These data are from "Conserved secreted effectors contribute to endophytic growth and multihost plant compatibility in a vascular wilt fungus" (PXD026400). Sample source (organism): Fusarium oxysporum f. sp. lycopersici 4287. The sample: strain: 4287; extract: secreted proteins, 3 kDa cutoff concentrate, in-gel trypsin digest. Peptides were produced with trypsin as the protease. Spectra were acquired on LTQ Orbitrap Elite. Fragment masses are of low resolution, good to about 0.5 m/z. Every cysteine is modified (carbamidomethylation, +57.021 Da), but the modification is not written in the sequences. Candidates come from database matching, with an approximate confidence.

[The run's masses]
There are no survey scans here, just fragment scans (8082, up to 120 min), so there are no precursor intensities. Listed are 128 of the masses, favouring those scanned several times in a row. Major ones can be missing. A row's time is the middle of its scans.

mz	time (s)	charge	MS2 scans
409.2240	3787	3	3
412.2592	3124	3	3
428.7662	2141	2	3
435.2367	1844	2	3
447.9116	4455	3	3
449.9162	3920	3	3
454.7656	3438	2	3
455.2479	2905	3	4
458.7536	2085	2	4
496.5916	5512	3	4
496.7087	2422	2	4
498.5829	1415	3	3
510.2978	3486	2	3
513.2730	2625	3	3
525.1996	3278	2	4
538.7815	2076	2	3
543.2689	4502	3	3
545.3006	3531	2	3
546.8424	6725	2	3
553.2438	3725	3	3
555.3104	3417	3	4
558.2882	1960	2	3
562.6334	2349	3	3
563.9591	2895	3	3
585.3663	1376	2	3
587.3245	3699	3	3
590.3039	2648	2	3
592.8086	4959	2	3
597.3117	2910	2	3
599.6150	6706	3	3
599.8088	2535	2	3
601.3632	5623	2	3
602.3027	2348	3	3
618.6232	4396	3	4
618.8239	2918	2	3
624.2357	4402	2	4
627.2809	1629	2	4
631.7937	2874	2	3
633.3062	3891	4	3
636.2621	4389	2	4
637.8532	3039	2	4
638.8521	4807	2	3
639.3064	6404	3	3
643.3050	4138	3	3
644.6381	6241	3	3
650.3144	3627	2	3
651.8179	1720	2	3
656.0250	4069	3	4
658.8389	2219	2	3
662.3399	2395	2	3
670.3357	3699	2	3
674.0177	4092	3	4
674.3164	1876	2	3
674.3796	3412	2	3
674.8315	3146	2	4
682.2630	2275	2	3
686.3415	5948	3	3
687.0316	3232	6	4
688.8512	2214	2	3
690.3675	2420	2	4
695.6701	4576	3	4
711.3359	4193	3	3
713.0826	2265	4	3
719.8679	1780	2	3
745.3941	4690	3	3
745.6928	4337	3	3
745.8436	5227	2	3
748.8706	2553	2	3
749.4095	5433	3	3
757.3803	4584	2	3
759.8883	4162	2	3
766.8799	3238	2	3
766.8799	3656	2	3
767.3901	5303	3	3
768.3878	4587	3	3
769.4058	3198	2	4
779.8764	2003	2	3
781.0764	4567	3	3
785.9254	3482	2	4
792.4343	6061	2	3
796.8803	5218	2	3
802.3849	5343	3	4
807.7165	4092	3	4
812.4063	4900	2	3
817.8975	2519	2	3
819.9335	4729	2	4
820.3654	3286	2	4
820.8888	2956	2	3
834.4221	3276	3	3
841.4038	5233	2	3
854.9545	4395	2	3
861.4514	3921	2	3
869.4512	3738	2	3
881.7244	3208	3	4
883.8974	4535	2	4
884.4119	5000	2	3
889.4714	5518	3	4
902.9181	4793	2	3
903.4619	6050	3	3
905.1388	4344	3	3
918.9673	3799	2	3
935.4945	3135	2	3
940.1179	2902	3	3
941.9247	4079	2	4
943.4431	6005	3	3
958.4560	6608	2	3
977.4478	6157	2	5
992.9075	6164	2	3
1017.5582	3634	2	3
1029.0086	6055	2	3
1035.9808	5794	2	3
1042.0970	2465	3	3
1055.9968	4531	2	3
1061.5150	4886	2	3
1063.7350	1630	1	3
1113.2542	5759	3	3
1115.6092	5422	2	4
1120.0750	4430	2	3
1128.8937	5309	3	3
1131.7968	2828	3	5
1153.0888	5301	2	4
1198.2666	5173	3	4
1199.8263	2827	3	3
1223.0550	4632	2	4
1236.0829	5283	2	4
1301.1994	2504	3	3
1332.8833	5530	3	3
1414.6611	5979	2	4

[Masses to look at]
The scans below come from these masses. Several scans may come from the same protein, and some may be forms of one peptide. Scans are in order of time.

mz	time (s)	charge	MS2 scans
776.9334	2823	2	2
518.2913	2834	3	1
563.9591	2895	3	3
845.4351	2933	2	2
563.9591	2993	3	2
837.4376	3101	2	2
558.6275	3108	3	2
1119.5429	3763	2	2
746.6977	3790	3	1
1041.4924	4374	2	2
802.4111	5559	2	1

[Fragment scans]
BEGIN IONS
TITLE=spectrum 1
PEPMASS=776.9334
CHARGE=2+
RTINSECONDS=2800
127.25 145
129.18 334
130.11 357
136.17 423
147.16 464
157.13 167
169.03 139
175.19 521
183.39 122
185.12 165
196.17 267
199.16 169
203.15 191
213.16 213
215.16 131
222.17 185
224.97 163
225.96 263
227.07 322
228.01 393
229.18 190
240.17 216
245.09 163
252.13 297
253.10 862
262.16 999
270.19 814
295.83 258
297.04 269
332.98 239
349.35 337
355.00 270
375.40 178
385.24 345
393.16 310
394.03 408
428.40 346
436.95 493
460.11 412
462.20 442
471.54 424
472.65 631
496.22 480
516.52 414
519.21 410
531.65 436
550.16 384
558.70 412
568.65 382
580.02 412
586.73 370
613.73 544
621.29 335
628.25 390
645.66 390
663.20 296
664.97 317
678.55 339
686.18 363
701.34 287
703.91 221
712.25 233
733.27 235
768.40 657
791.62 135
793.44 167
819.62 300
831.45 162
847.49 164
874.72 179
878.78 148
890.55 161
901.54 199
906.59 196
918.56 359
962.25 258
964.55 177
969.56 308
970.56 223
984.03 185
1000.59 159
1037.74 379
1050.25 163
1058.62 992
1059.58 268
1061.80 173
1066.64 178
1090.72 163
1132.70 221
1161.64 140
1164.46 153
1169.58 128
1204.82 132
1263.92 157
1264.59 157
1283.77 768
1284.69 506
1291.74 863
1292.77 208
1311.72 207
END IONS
Candidate peptides:
1. IRPQPAAIAFPESR: confident
Assigned peaks: [(157.13, "y1-H2O"), (175.19, "y1"), (252.13, "b2-H2O"), (262.16, "y2"), (270.19, "b2"), (349.35, "b3-H2O"), (819.62, "y7"), (847.49, "b8"), (890.55, "y8"), (901.54, "b9-NH3"), (918.56, "b9"), (1058.62, "y10"), (1059.58, "y10 isotope"), (1283.77, "y12"), (1284.69, "y12 isotope"), (1291.74, "b12"), (1292.77, "b12 isotope")]

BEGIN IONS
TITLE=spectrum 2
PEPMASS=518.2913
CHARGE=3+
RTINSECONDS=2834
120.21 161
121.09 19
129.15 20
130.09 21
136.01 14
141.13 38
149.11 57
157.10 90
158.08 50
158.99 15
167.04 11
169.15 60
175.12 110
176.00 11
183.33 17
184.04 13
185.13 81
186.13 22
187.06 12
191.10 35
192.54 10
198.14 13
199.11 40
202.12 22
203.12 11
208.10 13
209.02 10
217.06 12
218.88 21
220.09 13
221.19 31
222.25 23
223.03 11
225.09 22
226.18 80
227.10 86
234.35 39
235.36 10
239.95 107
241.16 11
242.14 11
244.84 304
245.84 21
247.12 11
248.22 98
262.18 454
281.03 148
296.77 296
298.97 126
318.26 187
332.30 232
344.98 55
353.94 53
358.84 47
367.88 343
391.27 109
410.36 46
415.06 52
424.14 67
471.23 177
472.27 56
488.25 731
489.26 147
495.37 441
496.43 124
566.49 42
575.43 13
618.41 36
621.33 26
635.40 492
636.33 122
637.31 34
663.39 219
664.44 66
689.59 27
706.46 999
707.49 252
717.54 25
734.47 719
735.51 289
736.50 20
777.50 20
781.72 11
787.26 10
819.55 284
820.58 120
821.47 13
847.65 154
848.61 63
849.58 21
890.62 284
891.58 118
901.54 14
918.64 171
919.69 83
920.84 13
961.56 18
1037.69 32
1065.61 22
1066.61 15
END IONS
The same neutral mass as scan 1, in a different charge state. Shared peaks include scan 1's b8, b9, y1, y2, y7 and y8.
Candidate peptides:
1. IRPQPAAIAFPESR: confident
Assigned peaks: [(120.21, "imm(F)"), (157.10, "y1-H2O"), (175.12, "y1"), (244.84, "y4 2+"), (248.22, "b4 2+"), (262.18, "y2"), (296.77, "b5 2+"), (318.26, "y5 2+"), (332.30, "b6 2+"), (353.94, "y6 2+"), (358.84, "b7-H2O 2+"), (367.88, "b7 2+"), (391.27, "y3"), (410.36, "y7 2+"), (471.23, "y4-NH3"), (472.27, "y4-NH3 isotope"), (488.25, "y4"), (489.26, "y4 isotope"), (495.37, "b4"), (496.43, "b4 isotope"), (618.41, "y5-NH3"), (635.40, "y5"), (636.33, "y5 isotope"), (663.39, "b6"), (664.44, "b6 isotope"), (706.46, "y6"), (707.49, "y6 isotope"), (734.47, "b7"), (735.51, "b7 isotope"), (819.55, "y7"), (820.58, "y7 isotope"), (847.65, "b8"), (848.61, "b8 isotope"), (890.62, "y8"), (891.58, "y8 isotope"), (918.64, "b9"), (919.69, "b9 isotope"), (961.56, "y9"), (1065.61, "b10"), (1066.61, "b10 isotope")]

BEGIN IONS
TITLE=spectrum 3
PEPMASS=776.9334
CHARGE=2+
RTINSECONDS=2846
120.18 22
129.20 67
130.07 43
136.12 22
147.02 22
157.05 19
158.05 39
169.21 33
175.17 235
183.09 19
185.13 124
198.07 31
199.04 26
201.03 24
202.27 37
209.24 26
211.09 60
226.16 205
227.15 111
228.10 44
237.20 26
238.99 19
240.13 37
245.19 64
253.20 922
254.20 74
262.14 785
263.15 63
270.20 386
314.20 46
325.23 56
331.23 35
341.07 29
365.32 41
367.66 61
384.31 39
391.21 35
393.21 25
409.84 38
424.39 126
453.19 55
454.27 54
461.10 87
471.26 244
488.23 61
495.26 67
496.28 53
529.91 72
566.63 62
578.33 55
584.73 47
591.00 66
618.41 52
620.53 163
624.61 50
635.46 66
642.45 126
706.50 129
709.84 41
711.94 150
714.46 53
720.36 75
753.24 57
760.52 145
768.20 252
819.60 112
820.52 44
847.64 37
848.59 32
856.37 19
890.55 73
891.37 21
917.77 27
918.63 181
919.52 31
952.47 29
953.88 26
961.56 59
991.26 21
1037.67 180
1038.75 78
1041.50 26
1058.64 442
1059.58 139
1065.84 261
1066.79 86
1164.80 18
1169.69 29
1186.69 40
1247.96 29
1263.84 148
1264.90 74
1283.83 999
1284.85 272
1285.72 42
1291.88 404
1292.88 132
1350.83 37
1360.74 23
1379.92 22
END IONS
The same precursor as scan 1. Recurring here: scan 1's b9, b12, y1, y2, y7, y8, y10 and y12.
Candidate peptides:
1. IRPQPAAIAFPESR: confident
Assigned peaks: [(120.18, "imm(F)"), (175.17, "y1"), (245.19, "y2-NH3"), (253.20, "b2-NH3"), (262.14, "y2"), (270.20, "b2"), (391.21, "y3"), (424.39, "b8 2+"), (471.26, "y4-NH3"), (488.23, "y4"), (495.26, "b4"), (618.41, "y5-NH3"), (642.45, "y12 2+"), (706.50, "y6"), (768.20, "parent-H2O 2+"), (819.60, "y7"), (820.52, "y7 isotope"), (847.64, "b8"), (890.55, "y8"), (891.37, "y8 isotope"), (918.63, "b9"), (919.52, "b9 isotope"), (961.56, "y9"), (1037.67, "a10"), (1058.64, "y10"), (1059.58, "y10 isotope"), (1065.84, "b10"), (1066.79, "b10 isotope"), (1169.69, "y11-NH3"), (1186.69, "y11"), (1263.84, "a12"), (1283.83, "y12"), (1284.85, "y12 isotope"), (1291.88, "b12"), (1292.88, "b12 isotope"), (1360.74, "b13-H2O")]

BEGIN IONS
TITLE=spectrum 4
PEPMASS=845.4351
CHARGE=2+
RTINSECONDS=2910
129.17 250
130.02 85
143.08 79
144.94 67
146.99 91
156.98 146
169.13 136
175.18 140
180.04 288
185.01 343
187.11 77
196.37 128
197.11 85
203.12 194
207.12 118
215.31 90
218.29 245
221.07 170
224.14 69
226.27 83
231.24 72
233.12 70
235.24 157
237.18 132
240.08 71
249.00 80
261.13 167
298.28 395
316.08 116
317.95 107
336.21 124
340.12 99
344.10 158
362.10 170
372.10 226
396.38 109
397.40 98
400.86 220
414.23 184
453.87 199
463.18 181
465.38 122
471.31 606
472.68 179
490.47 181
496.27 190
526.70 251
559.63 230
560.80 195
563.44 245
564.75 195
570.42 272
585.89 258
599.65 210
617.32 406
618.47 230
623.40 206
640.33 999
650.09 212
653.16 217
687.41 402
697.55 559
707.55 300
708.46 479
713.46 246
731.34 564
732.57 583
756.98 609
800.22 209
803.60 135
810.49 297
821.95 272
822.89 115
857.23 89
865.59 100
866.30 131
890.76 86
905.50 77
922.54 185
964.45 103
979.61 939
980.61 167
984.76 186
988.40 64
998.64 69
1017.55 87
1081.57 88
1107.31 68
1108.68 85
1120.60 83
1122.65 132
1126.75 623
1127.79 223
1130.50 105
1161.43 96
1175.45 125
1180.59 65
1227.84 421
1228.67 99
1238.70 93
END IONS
Candidate peptides:
1. TTLM[+15.9949]TFGGGTHVGPVAK: confident
Assigned peaks: [(129.17, "y1-H2O"), (175.18, "a2"), (203.12, "b2"), (218.29, "y2"), (298.28, "b3-H2O"), (396.38, "y4-H2O"), (471.31, "y5"), (490.47, "y11 2+"), (570.42, "y6"), (687.41, "b14 2+"), (707.55, "y7"), (865.59, "y9"), (905.50, "y10-NH3"), (922.54, "y10"), (979.61, "y11"), (980.61, "y11 isotope"), (1108.68, "y12-H2O"), (1120.60, "b11"), (1126.75, "y12"), (1127.79, "y12 isotope"), (1227.84, "y13"), (1228.67, "y13 isotope")]

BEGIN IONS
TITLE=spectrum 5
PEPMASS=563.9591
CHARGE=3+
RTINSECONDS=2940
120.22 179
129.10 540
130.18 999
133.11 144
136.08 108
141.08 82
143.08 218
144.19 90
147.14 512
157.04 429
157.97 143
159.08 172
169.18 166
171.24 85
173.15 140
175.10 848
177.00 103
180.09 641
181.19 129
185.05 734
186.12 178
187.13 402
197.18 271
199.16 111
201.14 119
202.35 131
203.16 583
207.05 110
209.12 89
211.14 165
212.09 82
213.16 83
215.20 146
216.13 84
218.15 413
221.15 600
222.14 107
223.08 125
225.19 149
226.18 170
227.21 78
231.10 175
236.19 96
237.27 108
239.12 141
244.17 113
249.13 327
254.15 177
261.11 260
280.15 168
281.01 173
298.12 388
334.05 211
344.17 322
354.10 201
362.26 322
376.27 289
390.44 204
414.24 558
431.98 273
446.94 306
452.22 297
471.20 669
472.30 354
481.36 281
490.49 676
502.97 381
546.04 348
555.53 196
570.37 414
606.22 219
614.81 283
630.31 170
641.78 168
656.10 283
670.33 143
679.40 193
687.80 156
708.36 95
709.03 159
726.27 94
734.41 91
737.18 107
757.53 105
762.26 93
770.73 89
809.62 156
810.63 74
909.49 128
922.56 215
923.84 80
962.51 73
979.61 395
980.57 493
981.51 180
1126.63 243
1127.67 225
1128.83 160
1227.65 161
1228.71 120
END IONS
Same neutral mass as scan 4, in a different charge state and at about the same time. Shared peaks include scan 4's y2, y5, y6, y10, y11, y11 2+, y12 and y13.
Candidate peptides:
1. TTLM[+15.9949]TFGGGTHVGPVAK: confident
Assigned peaks: [(120.22, "imm(F)"), (129.10, "y1-H2O"), (147.14, "y1"), (175.10, "a2"), (185.05, "b2-H2O"), (201.14, "y2-NH3"), (203.16, "b2"), (218.15, "y2"), (236.19, "y5 2+"), (414.24, "y4"), (471.20, "y5"), (490.49, "y11 2+"), (570.37, "y6"), (614.81, "y13 2+"), (687.80, "y14 2+ or b14 2+"), (737.18, "b15 2+"), (922.56, "y10"), (962.51, "y11-NH3"), (979.61, "y11"), (1126.63, "y12"), (1227.65, "y13"), (1228.71, "y13 isotope")]

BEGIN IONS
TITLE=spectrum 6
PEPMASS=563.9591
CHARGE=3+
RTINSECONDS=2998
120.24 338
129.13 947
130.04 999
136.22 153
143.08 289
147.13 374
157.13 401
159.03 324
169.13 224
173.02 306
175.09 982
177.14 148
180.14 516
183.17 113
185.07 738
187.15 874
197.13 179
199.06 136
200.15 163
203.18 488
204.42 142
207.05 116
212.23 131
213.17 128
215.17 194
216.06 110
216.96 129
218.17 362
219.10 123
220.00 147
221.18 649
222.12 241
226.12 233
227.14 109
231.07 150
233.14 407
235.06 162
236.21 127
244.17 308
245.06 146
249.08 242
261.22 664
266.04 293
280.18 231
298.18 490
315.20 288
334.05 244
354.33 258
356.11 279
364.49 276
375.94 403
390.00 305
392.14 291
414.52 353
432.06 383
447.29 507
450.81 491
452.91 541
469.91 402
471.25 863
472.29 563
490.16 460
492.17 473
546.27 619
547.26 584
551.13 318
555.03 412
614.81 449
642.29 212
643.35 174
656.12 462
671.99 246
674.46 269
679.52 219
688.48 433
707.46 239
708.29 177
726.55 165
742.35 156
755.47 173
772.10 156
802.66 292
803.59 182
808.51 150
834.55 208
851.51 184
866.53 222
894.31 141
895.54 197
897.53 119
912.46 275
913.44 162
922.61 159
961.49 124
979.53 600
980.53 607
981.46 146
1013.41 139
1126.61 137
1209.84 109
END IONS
Same precursor as scan 5. The peaks in common include scan 5's y2, y4, y5, y10, y11, y11 2+, y12 and y13 2+.
Candidate peptides:
1. TTLM[+15.9949]TFGGGTHVGPVAK: confident
Assigned peaks: [(120.24, "imm(F)"), (129.13, "y1-H2O"), (147.13, "y1"), (175.09, "a2"), (200.15, "y2-H2O"), (203.18, "b2"), (218.17, "y2"), (354.33, "y7 2+"), (414.52, "y4"), (471.25, "y5"), (490.16, "y11 2+"), (492.17, "b10 2+"), (614.81, "y13 2+"), (707.46, "y7"), (808.51, "y8"), (922.61, "y10"), (979.53, "y11"), (1126.61, "y12")]

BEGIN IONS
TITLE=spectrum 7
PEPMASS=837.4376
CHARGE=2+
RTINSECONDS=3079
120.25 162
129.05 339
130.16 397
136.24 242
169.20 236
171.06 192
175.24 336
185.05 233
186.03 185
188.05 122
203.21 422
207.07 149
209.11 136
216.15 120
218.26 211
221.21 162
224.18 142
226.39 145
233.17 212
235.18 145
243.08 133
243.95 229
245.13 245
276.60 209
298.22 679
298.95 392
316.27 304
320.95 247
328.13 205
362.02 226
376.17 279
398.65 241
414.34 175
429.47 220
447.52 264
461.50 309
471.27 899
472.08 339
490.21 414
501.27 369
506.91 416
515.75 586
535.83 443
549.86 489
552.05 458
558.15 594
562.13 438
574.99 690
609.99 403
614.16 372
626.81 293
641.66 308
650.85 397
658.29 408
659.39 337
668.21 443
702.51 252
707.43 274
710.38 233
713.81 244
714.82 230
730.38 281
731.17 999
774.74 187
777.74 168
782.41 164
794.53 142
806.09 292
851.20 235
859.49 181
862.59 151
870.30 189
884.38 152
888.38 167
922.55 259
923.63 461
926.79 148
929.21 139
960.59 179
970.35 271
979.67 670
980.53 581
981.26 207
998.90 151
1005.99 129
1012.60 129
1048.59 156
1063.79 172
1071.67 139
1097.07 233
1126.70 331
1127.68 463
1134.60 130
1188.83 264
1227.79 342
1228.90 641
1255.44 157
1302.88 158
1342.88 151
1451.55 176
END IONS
Against scan 5, this peptide measures about 15.99 Da lighter. Shared peaks include scan 5's y2, y4, y5, y10, y11, y11 2+, y12 and y13.
Candidate peptides:
1. TTLMTFGGGTHVGPVAK: confident
Assigned peaks: [(120.25, "imm(F)"), (175.24, "a2"), (185.05, "b2-H2O"), (203.21, "b2"), (218.26, "y2"), (298.22, "b3-H2O"), (316.27, "b3"), (414.34, "y4"), (447.52, "b4"), (471.27, "y5"), (472.08, "y5 isotope"), (490.21, "y11 2+"), (707.43, "y7"), (922.55, "y10"), (979.67, "y11"), (1126.70, "y12"), (1227.79, "y13")]

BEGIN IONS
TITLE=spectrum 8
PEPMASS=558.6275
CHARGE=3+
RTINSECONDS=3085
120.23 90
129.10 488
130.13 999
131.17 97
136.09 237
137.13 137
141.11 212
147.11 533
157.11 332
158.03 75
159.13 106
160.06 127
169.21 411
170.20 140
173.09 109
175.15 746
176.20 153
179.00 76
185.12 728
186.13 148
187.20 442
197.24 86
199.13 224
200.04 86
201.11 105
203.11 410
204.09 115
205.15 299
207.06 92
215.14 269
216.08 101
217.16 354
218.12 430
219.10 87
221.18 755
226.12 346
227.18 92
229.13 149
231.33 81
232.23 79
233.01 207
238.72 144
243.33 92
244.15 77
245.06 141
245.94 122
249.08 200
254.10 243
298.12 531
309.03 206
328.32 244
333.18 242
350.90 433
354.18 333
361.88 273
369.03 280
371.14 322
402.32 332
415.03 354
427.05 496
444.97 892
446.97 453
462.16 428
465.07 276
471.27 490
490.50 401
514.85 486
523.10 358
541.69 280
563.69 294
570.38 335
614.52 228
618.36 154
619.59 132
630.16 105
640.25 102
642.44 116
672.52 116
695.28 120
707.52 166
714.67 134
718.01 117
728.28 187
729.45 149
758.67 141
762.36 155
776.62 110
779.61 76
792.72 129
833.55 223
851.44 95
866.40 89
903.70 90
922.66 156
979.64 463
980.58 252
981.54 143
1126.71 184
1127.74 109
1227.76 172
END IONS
The same neutral mass as scan 7, at another charge and at about the same time. Recurring here: that scan's b2, y2, y5, y7, y11, y11 2+, y12 and y13.
Candidate peptides:
1. TTLMTFGGGTHVGPVAK: confident
Assigned peaks: [(129.10, "y1-H2O"), (147.11, "y1"), (175.15, "a2"), (185.12, "b2-H2O"), (201.11, "y2-NH3"), (203.11, "b2"), (218.12, "y2"), (354.18, "y7 2+"), (462.16, "y10 2+"), (471.27, "y5"), (490.50, "y11 2+"), (570.38, "y6"), (614.52, "y13 2+"), (695.28, "b6"), (707.52, "y7"), (866.40, "b9"), (979.64, "y11"), (980.58, "y11 isotope"), (1126.71, "y12"), (1127.74, "y12 isotope"), (1227.76, "y13")]

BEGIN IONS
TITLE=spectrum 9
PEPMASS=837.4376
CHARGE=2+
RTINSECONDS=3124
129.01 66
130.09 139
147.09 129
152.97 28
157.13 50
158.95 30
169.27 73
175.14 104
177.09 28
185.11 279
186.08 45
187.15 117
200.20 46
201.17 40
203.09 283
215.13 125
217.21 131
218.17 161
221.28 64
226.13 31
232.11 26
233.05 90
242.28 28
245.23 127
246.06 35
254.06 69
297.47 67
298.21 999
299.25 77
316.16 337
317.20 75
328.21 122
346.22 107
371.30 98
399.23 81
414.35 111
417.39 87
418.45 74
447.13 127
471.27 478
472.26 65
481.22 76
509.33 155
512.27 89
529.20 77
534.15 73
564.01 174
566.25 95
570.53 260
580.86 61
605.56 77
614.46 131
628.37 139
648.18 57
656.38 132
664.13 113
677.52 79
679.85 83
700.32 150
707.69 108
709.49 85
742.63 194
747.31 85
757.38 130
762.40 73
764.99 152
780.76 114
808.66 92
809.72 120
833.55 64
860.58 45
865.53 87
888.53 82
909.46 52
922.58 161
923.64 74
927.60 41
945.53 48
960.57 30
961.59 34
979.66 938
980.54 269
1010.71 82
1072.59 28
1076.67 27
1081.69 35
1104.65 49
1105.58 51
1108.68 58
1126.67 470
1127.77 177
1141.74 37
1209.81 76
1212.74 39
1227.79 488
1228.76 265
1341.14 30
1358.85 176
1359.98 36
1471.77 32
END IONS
The same precursor as scan 7. Recurring here: scan 7's y2, y4, y5, y7, y10, y11, y12 and y13.
Candidate peptides:
1. TTLMTFGGGTHVGPVAK: confident
Assigned peaks: [(130.09, "y1-NH3"), (147.09, "y1"), (175.14, "a2"), (185.11, "b2-H2O"), (200.20, "y2-H2O"), (203.09, "b2"), (218.17, "y2"), (298.21, "b3-H2O"), (316.16, "b3"), (414.35, "y4"), (447.13, "b4"), (471.27, "y5"), (472.26, "y5 isotope"), (564.01, "y12 2+"), (570.53, "y6"), (614.46, "y13 2+"), (677.52, "b6-H2O"), (707.69, "y7"), (808.66, "y8"), (865.53, "y9"), (922.58, "y10"), (923.64, "y10 isotope"), (961.59, "y11-H2O"), (979.66, "y11"), (980.54, "y11 isotope"), (1076.67, "a11"), (1104.65, "b11"), (1108.68, "y12-H2O"), (1126.67, "y12"), (1127.77, "y12 isotope"), (1209.81, "y13-H2O"), (1227.79, "y13"), (1228.76, "y13 isotope"), (1358.85, "y14"), (1359.98, "y14 isotope"), (1471.77, "y15")]

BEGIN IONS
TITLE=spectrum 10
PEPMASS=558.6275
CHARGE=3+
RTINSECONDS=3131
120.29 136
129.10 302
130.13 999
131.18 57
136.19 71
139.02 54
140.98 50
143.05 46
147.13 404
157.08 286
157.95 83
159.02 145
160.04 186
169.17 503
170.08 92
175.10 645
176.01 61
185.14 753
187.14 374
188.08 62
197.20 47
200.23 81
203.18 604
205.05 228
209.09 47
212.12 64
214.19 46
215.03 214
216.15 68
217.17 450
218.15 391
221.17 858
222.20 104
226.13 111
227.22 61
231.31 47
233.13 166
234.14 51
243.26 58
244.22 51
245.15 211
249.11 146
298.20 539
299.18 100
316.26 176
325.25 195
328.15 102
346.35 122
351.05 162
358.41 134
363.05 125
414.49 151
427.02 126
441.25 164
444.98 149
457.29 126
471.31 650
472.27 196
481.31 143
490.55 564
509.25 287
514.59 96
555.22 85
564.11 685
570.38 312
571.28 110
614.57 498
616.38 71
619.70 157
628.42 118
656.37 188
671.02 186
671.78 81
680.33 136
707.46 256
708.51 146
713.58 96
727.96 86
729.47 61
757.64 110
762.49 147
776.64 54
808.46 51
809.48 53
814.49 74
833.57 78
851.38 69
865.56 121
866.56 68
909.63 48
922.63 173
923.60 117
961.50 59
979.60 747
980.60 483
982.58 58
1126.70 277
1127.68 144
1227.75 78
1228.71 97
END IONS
The same precursor as scan 8. Recurring here: scan 8's y5, y6, y7, y11, y11 2+, y12, y13 and y13 2+.
Candidate peptides:
1. TTLMTFGGGTHVGPVAK: confident
Assigned peaks: [(129.10, "y1-H2O"), (130.13, "y1-NH3"), (147.13, "y1"), (175.10, "a2"), (185.14, "b2-H2O"), (203.18, "b2"), (218.15, "y2"), (298.20, "b3-H2O"), (316.26, "b3"), (471.31, "y5"), (472.27, "y5 isotope"), (481.31, "y11-H2O 2+"), (490.55, "y11 2+"), (564.11, "y12 2+"), (570.38, "y6"), (571.28, "y6 isotope"), (614.57, "y13 2+"), (680.33, "y14 2+"), (707.46, "y7"), (708.51, "y7 isotope"), (808.46, "y8"), (809.48, "b8"), (865.56, "y9"), (922.63, "y10"), (923.60, "y10 isotope"), (979.60, "y11"), (980.60, "y11 isotope"), (1126.70, "y12"), (1127.68, "y12 isotope"), (1227.75, "y13")]

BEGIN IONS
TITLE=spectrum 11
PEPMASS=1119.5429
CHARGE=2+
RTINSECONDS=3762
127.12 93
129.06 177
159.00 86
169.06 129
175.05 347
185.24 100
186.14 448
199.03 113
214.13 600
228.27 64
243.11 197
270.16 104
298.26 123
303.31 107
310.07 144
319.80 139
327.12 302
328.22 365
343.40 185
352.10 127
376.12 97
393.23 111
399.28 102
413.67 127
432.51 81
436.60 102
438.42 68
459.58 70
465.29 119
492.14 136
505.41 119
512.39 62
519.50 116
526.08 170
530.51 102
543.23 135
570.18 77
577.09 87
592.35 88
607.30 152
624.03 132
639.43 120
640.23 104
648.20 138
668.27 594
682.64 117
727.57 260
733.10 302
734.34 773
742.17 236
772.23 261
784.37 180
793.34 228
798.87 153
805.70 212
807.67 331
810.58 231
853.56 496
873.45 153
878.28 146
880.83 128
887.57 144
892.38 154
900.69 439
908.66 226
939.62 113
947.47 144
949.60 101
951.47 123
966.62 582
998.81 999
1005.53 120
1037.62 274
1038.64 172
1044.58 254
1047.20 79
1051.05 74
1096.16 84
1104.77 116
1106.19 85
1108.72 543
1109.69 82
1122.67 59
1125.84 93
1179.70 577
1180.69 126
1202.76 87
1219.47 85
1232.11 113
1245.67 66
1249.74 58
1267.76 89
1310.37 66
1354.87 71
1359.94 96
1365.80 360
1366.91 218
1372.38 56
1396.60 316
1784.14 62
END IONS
Candidate peptides:
1. NVIESDSQWAAETTQFQKR: confident
Assigned peaks: [(159.00, "imm(W)"), (175.05, "y1"), (186.14, "a2"), (214.13, "b2"), (303.31, "y2"), (327.12, "b3"), (438.42, "b4-H2O"), (543.23, "b5"), (727.57, "b7-H2O"), (807.67, "y6"), (873.45, "b8"), (908.66, "y7"), (1037.62, "y8"), (1038.64, "y8 isotope"), (1108.72, "y9"), (1109.69, "y9 isotope"), (1179.70, "y10"), (1180.69, "y10 isotope"), (1365.80, "y11"), (1366.91, "y11 isotope")]

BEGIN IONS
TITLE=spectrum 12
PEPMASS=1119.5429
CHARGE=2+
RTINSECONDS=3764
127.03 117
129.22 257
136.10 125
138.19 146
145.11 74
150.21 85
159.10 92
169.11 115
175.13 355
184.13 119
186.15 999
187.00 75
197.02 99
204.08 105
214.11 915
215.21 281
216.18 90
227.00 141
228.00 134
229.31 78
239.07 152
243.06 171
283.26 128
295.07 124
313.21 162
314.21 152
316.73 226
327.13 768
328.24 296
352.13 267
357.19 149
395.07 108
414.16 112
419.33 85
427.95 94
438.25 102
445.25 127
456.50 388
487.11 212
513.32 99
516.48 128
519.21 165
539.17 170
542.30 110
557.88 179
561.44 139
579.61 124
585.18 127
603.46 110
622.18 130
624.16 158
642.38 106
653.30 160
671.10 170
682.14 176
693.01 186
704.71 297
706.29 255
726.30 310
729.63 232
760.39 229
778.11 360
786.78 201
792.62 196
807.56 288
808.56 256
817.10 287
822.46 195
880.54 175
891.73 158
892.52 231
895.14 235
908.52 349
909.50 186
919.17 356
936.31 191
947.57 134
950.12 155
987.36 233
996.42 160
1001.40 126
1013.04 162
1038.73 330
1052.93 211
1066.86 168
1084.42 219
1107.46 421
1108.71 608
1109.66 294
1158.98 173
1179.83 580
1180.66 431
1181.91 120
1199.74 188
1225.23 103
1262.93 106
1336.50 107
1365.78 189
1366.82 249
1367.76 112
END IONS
Same precursor as scan 11 and at about the same time. Shared peaks include that scan's b2, b3, y1, y6, y7, y9, y10 and y11.
Candidate peptides:
1. NVIESDSQWAAETTQFQKR: confident
Assigned peaks: [(159.10, "imm(W)"), (175.13, "y1"), (186.15, "a2"), (197.02, "b2-NH3"), (214.11, "b2"), (327.13, "b3"), (438.25, "b4-H2O"), (456.50, "b4"), (706.29, "y5"), (807.56, "y6"), (908.52, "y7"), (909.50, "y7 isotope"), (1013.04, "y17 2+"), (1108.71, "y9"), (1109.66, "y9 isotope"), (1179.83, "y10"), (1180.66, "y10 isotope"), (1365.78, "y11")]

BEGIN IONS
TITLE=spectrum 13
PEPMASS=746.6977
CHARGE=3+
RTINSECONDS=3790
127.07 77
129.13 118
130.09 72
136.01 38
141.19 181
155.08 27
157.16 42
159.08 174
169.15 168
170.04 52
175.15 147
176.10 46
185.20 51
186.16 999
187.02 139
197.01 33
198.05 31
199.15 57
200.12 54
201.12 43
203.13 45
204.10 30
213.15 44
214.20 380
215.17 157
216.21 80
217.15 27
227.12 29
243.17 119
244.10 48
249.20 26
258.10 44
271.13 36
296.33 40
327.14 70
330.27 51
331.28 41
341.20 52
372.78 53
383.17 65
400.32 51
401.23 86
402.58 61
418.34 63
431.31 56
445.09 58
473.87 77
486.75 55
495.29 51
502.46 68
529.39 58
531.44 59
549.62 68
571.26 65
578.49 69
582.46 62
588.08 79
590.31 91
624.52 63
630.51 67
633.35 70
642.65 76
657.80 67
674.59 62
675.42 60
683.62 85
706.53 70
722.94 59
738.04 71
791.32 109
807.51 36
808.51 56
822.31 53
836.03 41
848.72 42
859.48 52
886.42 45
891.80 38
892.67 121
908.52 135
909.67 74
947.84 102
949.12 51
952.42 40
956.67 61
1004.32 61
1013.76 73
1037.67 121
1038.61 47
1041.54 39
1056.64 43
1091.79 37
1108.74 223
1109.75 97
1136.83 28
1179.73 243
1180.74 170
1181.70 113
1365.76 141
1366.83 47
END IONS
The same neutral mass as scan 11, in a different charge state and at about the same time. Shared peaks include that scan's b2, y1, y6, y7, y8, y9, y10 and y11.
Candidate peptides:
1. NVIESDSQWAAETTQFQKR: confident
Assigned peaks: [(157.16, "y1-H2O"), (159.08, "imm(W)"), (175.15, "y1"), (186.16, "a2"), (214.20, "b2"), (431.31, "y3"), (578.49, "y4"), (590.31, "y10 2+"), (683.62, "y11 2+"), (706.53, "y5"), (791.32, "y13 2+"), (807.51, "y6"), (908.52, "y7"), (909.67, "y7 isotope"), (956.67, "y16 2+"), (1037.67, "y8"), (1038.61, "y8 isotope"), (1041.54, "b9-H2O"), (1108.74, "y9"), (1109.75, "y9 isotope"), (1179.73, "y10"), (1180.74, "y10 isotope"), (1365.76, "y11"), (1366.83, "y11 isotope")]

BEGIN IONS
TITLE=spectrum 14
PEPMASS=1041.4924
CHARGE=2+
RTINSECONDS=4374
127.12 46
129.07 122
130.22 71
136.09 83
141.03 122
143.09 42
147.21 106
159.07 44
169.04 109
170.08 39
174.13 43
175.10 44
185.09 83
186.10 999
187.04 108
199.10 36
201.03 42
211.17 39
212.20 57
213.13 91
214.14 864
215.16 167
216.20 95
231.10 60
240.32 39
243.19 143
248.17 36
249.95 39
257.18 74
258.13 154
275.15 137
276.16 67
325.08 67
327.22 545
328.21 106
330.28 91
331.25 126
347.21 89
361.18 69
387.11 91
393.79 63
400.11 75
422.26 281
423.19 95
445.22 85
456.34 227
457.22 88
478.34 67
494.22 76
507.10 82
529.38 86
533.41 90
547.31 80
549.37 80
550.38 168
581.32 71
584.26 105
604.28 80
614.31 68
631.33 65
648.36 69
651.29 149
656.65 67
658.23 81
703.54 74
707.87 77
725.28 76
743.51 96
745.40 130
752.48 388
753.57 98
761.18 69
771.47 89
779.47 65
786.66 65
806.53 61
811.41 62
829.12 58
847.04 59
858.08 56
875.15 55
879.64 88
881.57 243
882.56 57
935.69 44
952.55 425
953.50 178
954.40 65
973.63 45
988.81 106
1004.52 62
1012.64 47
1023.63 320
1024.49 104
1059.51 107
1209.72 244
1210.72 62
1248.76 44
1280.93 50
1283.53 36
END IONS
Against scan 11, the neutral mass is about 156.10 Da lighter. The peaks in common include that scan's b2 and b3. Moved by the same mass: that scan's y2 to 147.21 (y1 here), y6 to 651.29 (y5 here), y7 to 752.48 (y6 here), y8 to 881.57 (y7 here), y9 to 952.55 (y8 here).
Candidate peptides:
1. NVIESDSQWAAETTQFQK: confident
Assigned peaks: [(147.21, "y1"), (159.07, "imm(W)"), (186.10, "a2"), (214.14, "b2"), (257.18, "y2-H2O"), (258.13, "y2-NH3"), (275.15, "y2"), (327.22, "b3"), (422.26, "y3"), (423.19, "y3 isotope"), (456.34, "b4"), (457.22, "b4 isotope"), (533.41, "y4-NH3"), (550.38, "y4"), (651.29, "y5"), (745.40, "b7"), (752.48, "y6"), (753.57, "y6 isotope"), (881.57, "y7"), (882.56, "y7 isotope"), (952.55, "y8"), (953.50, "y8 isotope"), (1023.63, "y9"), (1024.49, "y9 isotope"), (1059.51, "b9"), (1209.72, "y10"), (1210.72, "y10 isotope")]

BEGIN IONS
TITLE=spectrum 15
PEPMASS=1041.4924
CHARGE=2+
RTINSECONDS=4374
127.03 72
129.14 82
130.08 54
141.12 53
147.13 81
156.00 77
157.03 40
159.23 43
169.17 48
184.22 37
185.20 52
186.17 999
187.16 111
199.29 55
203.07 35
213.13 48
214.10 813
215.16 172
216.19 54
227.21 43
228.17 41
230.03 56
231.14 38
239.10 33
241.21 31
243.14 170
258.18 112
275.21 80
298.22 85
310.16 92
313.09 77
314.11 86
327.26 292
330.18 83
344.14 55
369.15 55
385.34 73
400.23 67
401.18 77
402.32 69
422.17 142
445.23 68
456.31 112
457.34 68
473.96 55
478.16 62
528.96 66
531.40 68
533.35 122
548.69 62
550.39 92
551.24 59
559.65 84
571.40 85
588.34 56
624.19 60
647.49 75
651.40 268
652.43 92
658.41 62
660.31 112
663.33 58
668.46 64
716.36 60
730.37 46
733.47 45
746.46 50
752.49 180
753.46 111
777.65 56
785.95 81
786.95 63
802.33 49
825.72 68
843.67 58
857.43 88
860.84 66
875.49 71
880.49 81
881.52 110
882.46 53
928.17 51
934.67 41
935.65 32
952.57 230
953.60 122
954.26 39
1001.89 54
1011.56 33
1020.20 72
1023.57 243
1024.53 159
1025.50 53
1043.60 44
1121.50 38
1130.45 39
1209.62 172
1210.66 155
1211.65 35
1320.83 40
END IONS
The same precursor as scan 14 and at about the same time. Recurring here: that scan's y3, y4, y5, y6, y7, y8, y9 and y10.
Candidate peptides:
1. NVIESDSQWAAETTQFQK: confident
Assigned peaks: [(129.14, "y1-H2O"), (147.13, "y1"), (159.23, "imm(W)"), (186.17, "a2"), (214.10, "b2"), (258.18, "y2-NH3"), (275.21, "y2"), (310.16, "b3-NH3"), (327.26, "b3"), (422.17, "y3"), (456.31, "b4"), (533.35, "y4-NH3"), (550.39, "y4"), (651.40, "y5"), (652.43, "y5 isotope"), (658.41, "b6"), (752.49, "y6"), (753.46, "y6 isotope"), (881.52, "y7"), (882.46, "y7 isotope"), (952.57, "y8"), (953.60, "y8 isotope"), (1023.57, "y9"), (1024.53, "y9 isotope"), (1209.62, "y10"), (1210.66, "y10 isotope")]

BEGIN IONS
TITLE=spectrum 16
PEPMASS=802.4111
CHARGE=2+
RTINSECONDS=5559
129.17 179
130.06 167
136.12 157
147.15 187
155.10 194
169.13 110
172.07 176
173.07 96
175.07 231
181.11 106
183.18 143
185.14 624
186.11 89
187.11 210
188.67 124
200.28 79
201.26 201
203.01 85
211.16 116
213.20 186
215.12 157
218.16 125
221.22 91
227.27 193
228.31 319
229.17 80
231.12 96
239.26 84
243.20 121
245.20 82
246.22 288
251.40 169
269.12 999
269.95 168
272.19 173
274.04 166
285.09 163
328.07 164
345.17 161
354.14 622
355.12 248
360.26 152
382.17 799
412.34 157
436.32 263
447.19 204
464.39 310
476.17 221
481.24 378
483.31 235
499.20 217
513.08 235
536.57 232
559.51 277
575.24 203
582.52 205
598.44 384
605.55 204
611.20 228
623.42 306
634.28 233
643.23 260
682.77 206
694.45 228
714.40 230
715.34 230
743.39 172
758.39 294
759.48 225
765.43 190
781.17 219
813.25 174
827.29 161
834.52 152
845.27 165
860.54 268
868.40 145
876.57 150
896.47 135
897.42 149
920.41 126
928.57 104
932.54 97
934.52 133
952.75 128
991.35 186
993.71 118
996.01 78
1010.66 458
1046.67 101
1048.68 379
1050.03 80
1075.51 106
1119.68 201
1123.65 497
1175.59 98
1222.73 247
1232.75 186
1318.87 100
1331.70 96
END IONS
Candidate peptides:
1. PGNLVINMAAFDDVK: confident
Assigned peaks: [(129.17, "y1-H2O"), (147.15, "y1"), (155.10, "b2"), (228.31, "y2-H2O"), (246.22, "y2"), (269.12, "b3"), (382.17, "b4"), (464.39, "b5-NH3"), (476.17, "y4"), (481.24, "b5"), (623.42, "y5"), (694.45, "y6"), (765.43, "y7"), (896.47, "y8"), (1010.66, "y9"), (1123.65, "y10"), (1222.73, "y11")]

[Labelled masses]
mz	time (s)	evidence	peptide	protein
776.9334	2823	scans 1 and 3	IRPQPAAIAFPESR	FAD-binding PCMH-type domain-containing protein (A0A0J9ULH8)
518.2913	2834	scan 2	IRPQPAAIAFPESR	FAD-binding PCMH-type domain-containing protein (A0A0J9ULH8)
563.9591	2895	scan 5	TTLM[+15.9949]TFGGGTHVGPVAK	FAD-binding PCMH-type domain-containing protein (A0A0J9ULH8)
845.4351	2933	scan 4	TTLM[+15.9949]TFGGGTHVGPVAK	FAD-binding PCMH-type domain-containing protein (A0A0J9ULH8)
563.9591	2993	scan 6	TTLM[+15.9949]TFGGGTHVGPVAK	FAD-binding PCMH-type domain-containing protein (A0A0J9ULH8)
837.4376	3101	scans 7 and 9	TTLMTFGGGTHVGPVAK	FAD-binding PCMH-type domain-containing protein (A0A0J9ULH8)
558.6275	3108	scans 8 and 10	TTLMTFGGGTHVGPVAK	FAD-binding PCMH-type domain-containing protein (A0A0J9ULH8)
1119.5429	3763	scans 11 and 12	NVIESDSQWAAETTQFQKR	FAD-binding PCMH-type domain-containing protein (A0A0J9ULH8)
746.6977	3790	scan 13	NVIESDSQWAAETTQFQKR	FAD-binding PCMH-type domain-containing protein (A0A0J9ULH8)
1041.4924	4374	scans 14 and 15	NVIESDSQWAAETTQFQK	FAD-binding PCMH-type domain-containing protein (A0A0J9ULH8)
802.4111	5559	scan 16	PGNLVINMAAFDDVK	FAD-binding PCMH-type domain-containing protein (A0A0J9ULH8)

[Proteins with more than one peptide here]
- Scans 1, 2, 3, 4, 5, 6, 7, 8, 9, 10, 11, 12, 13, 14, 15 and 16: 5 peptides of FAD-binding PCMH-type domain-containing protein (FOXG_03535, A0A0J9ULH8). These scans cover residues 39-71, 105-119 and 124-140 of its 499 residues.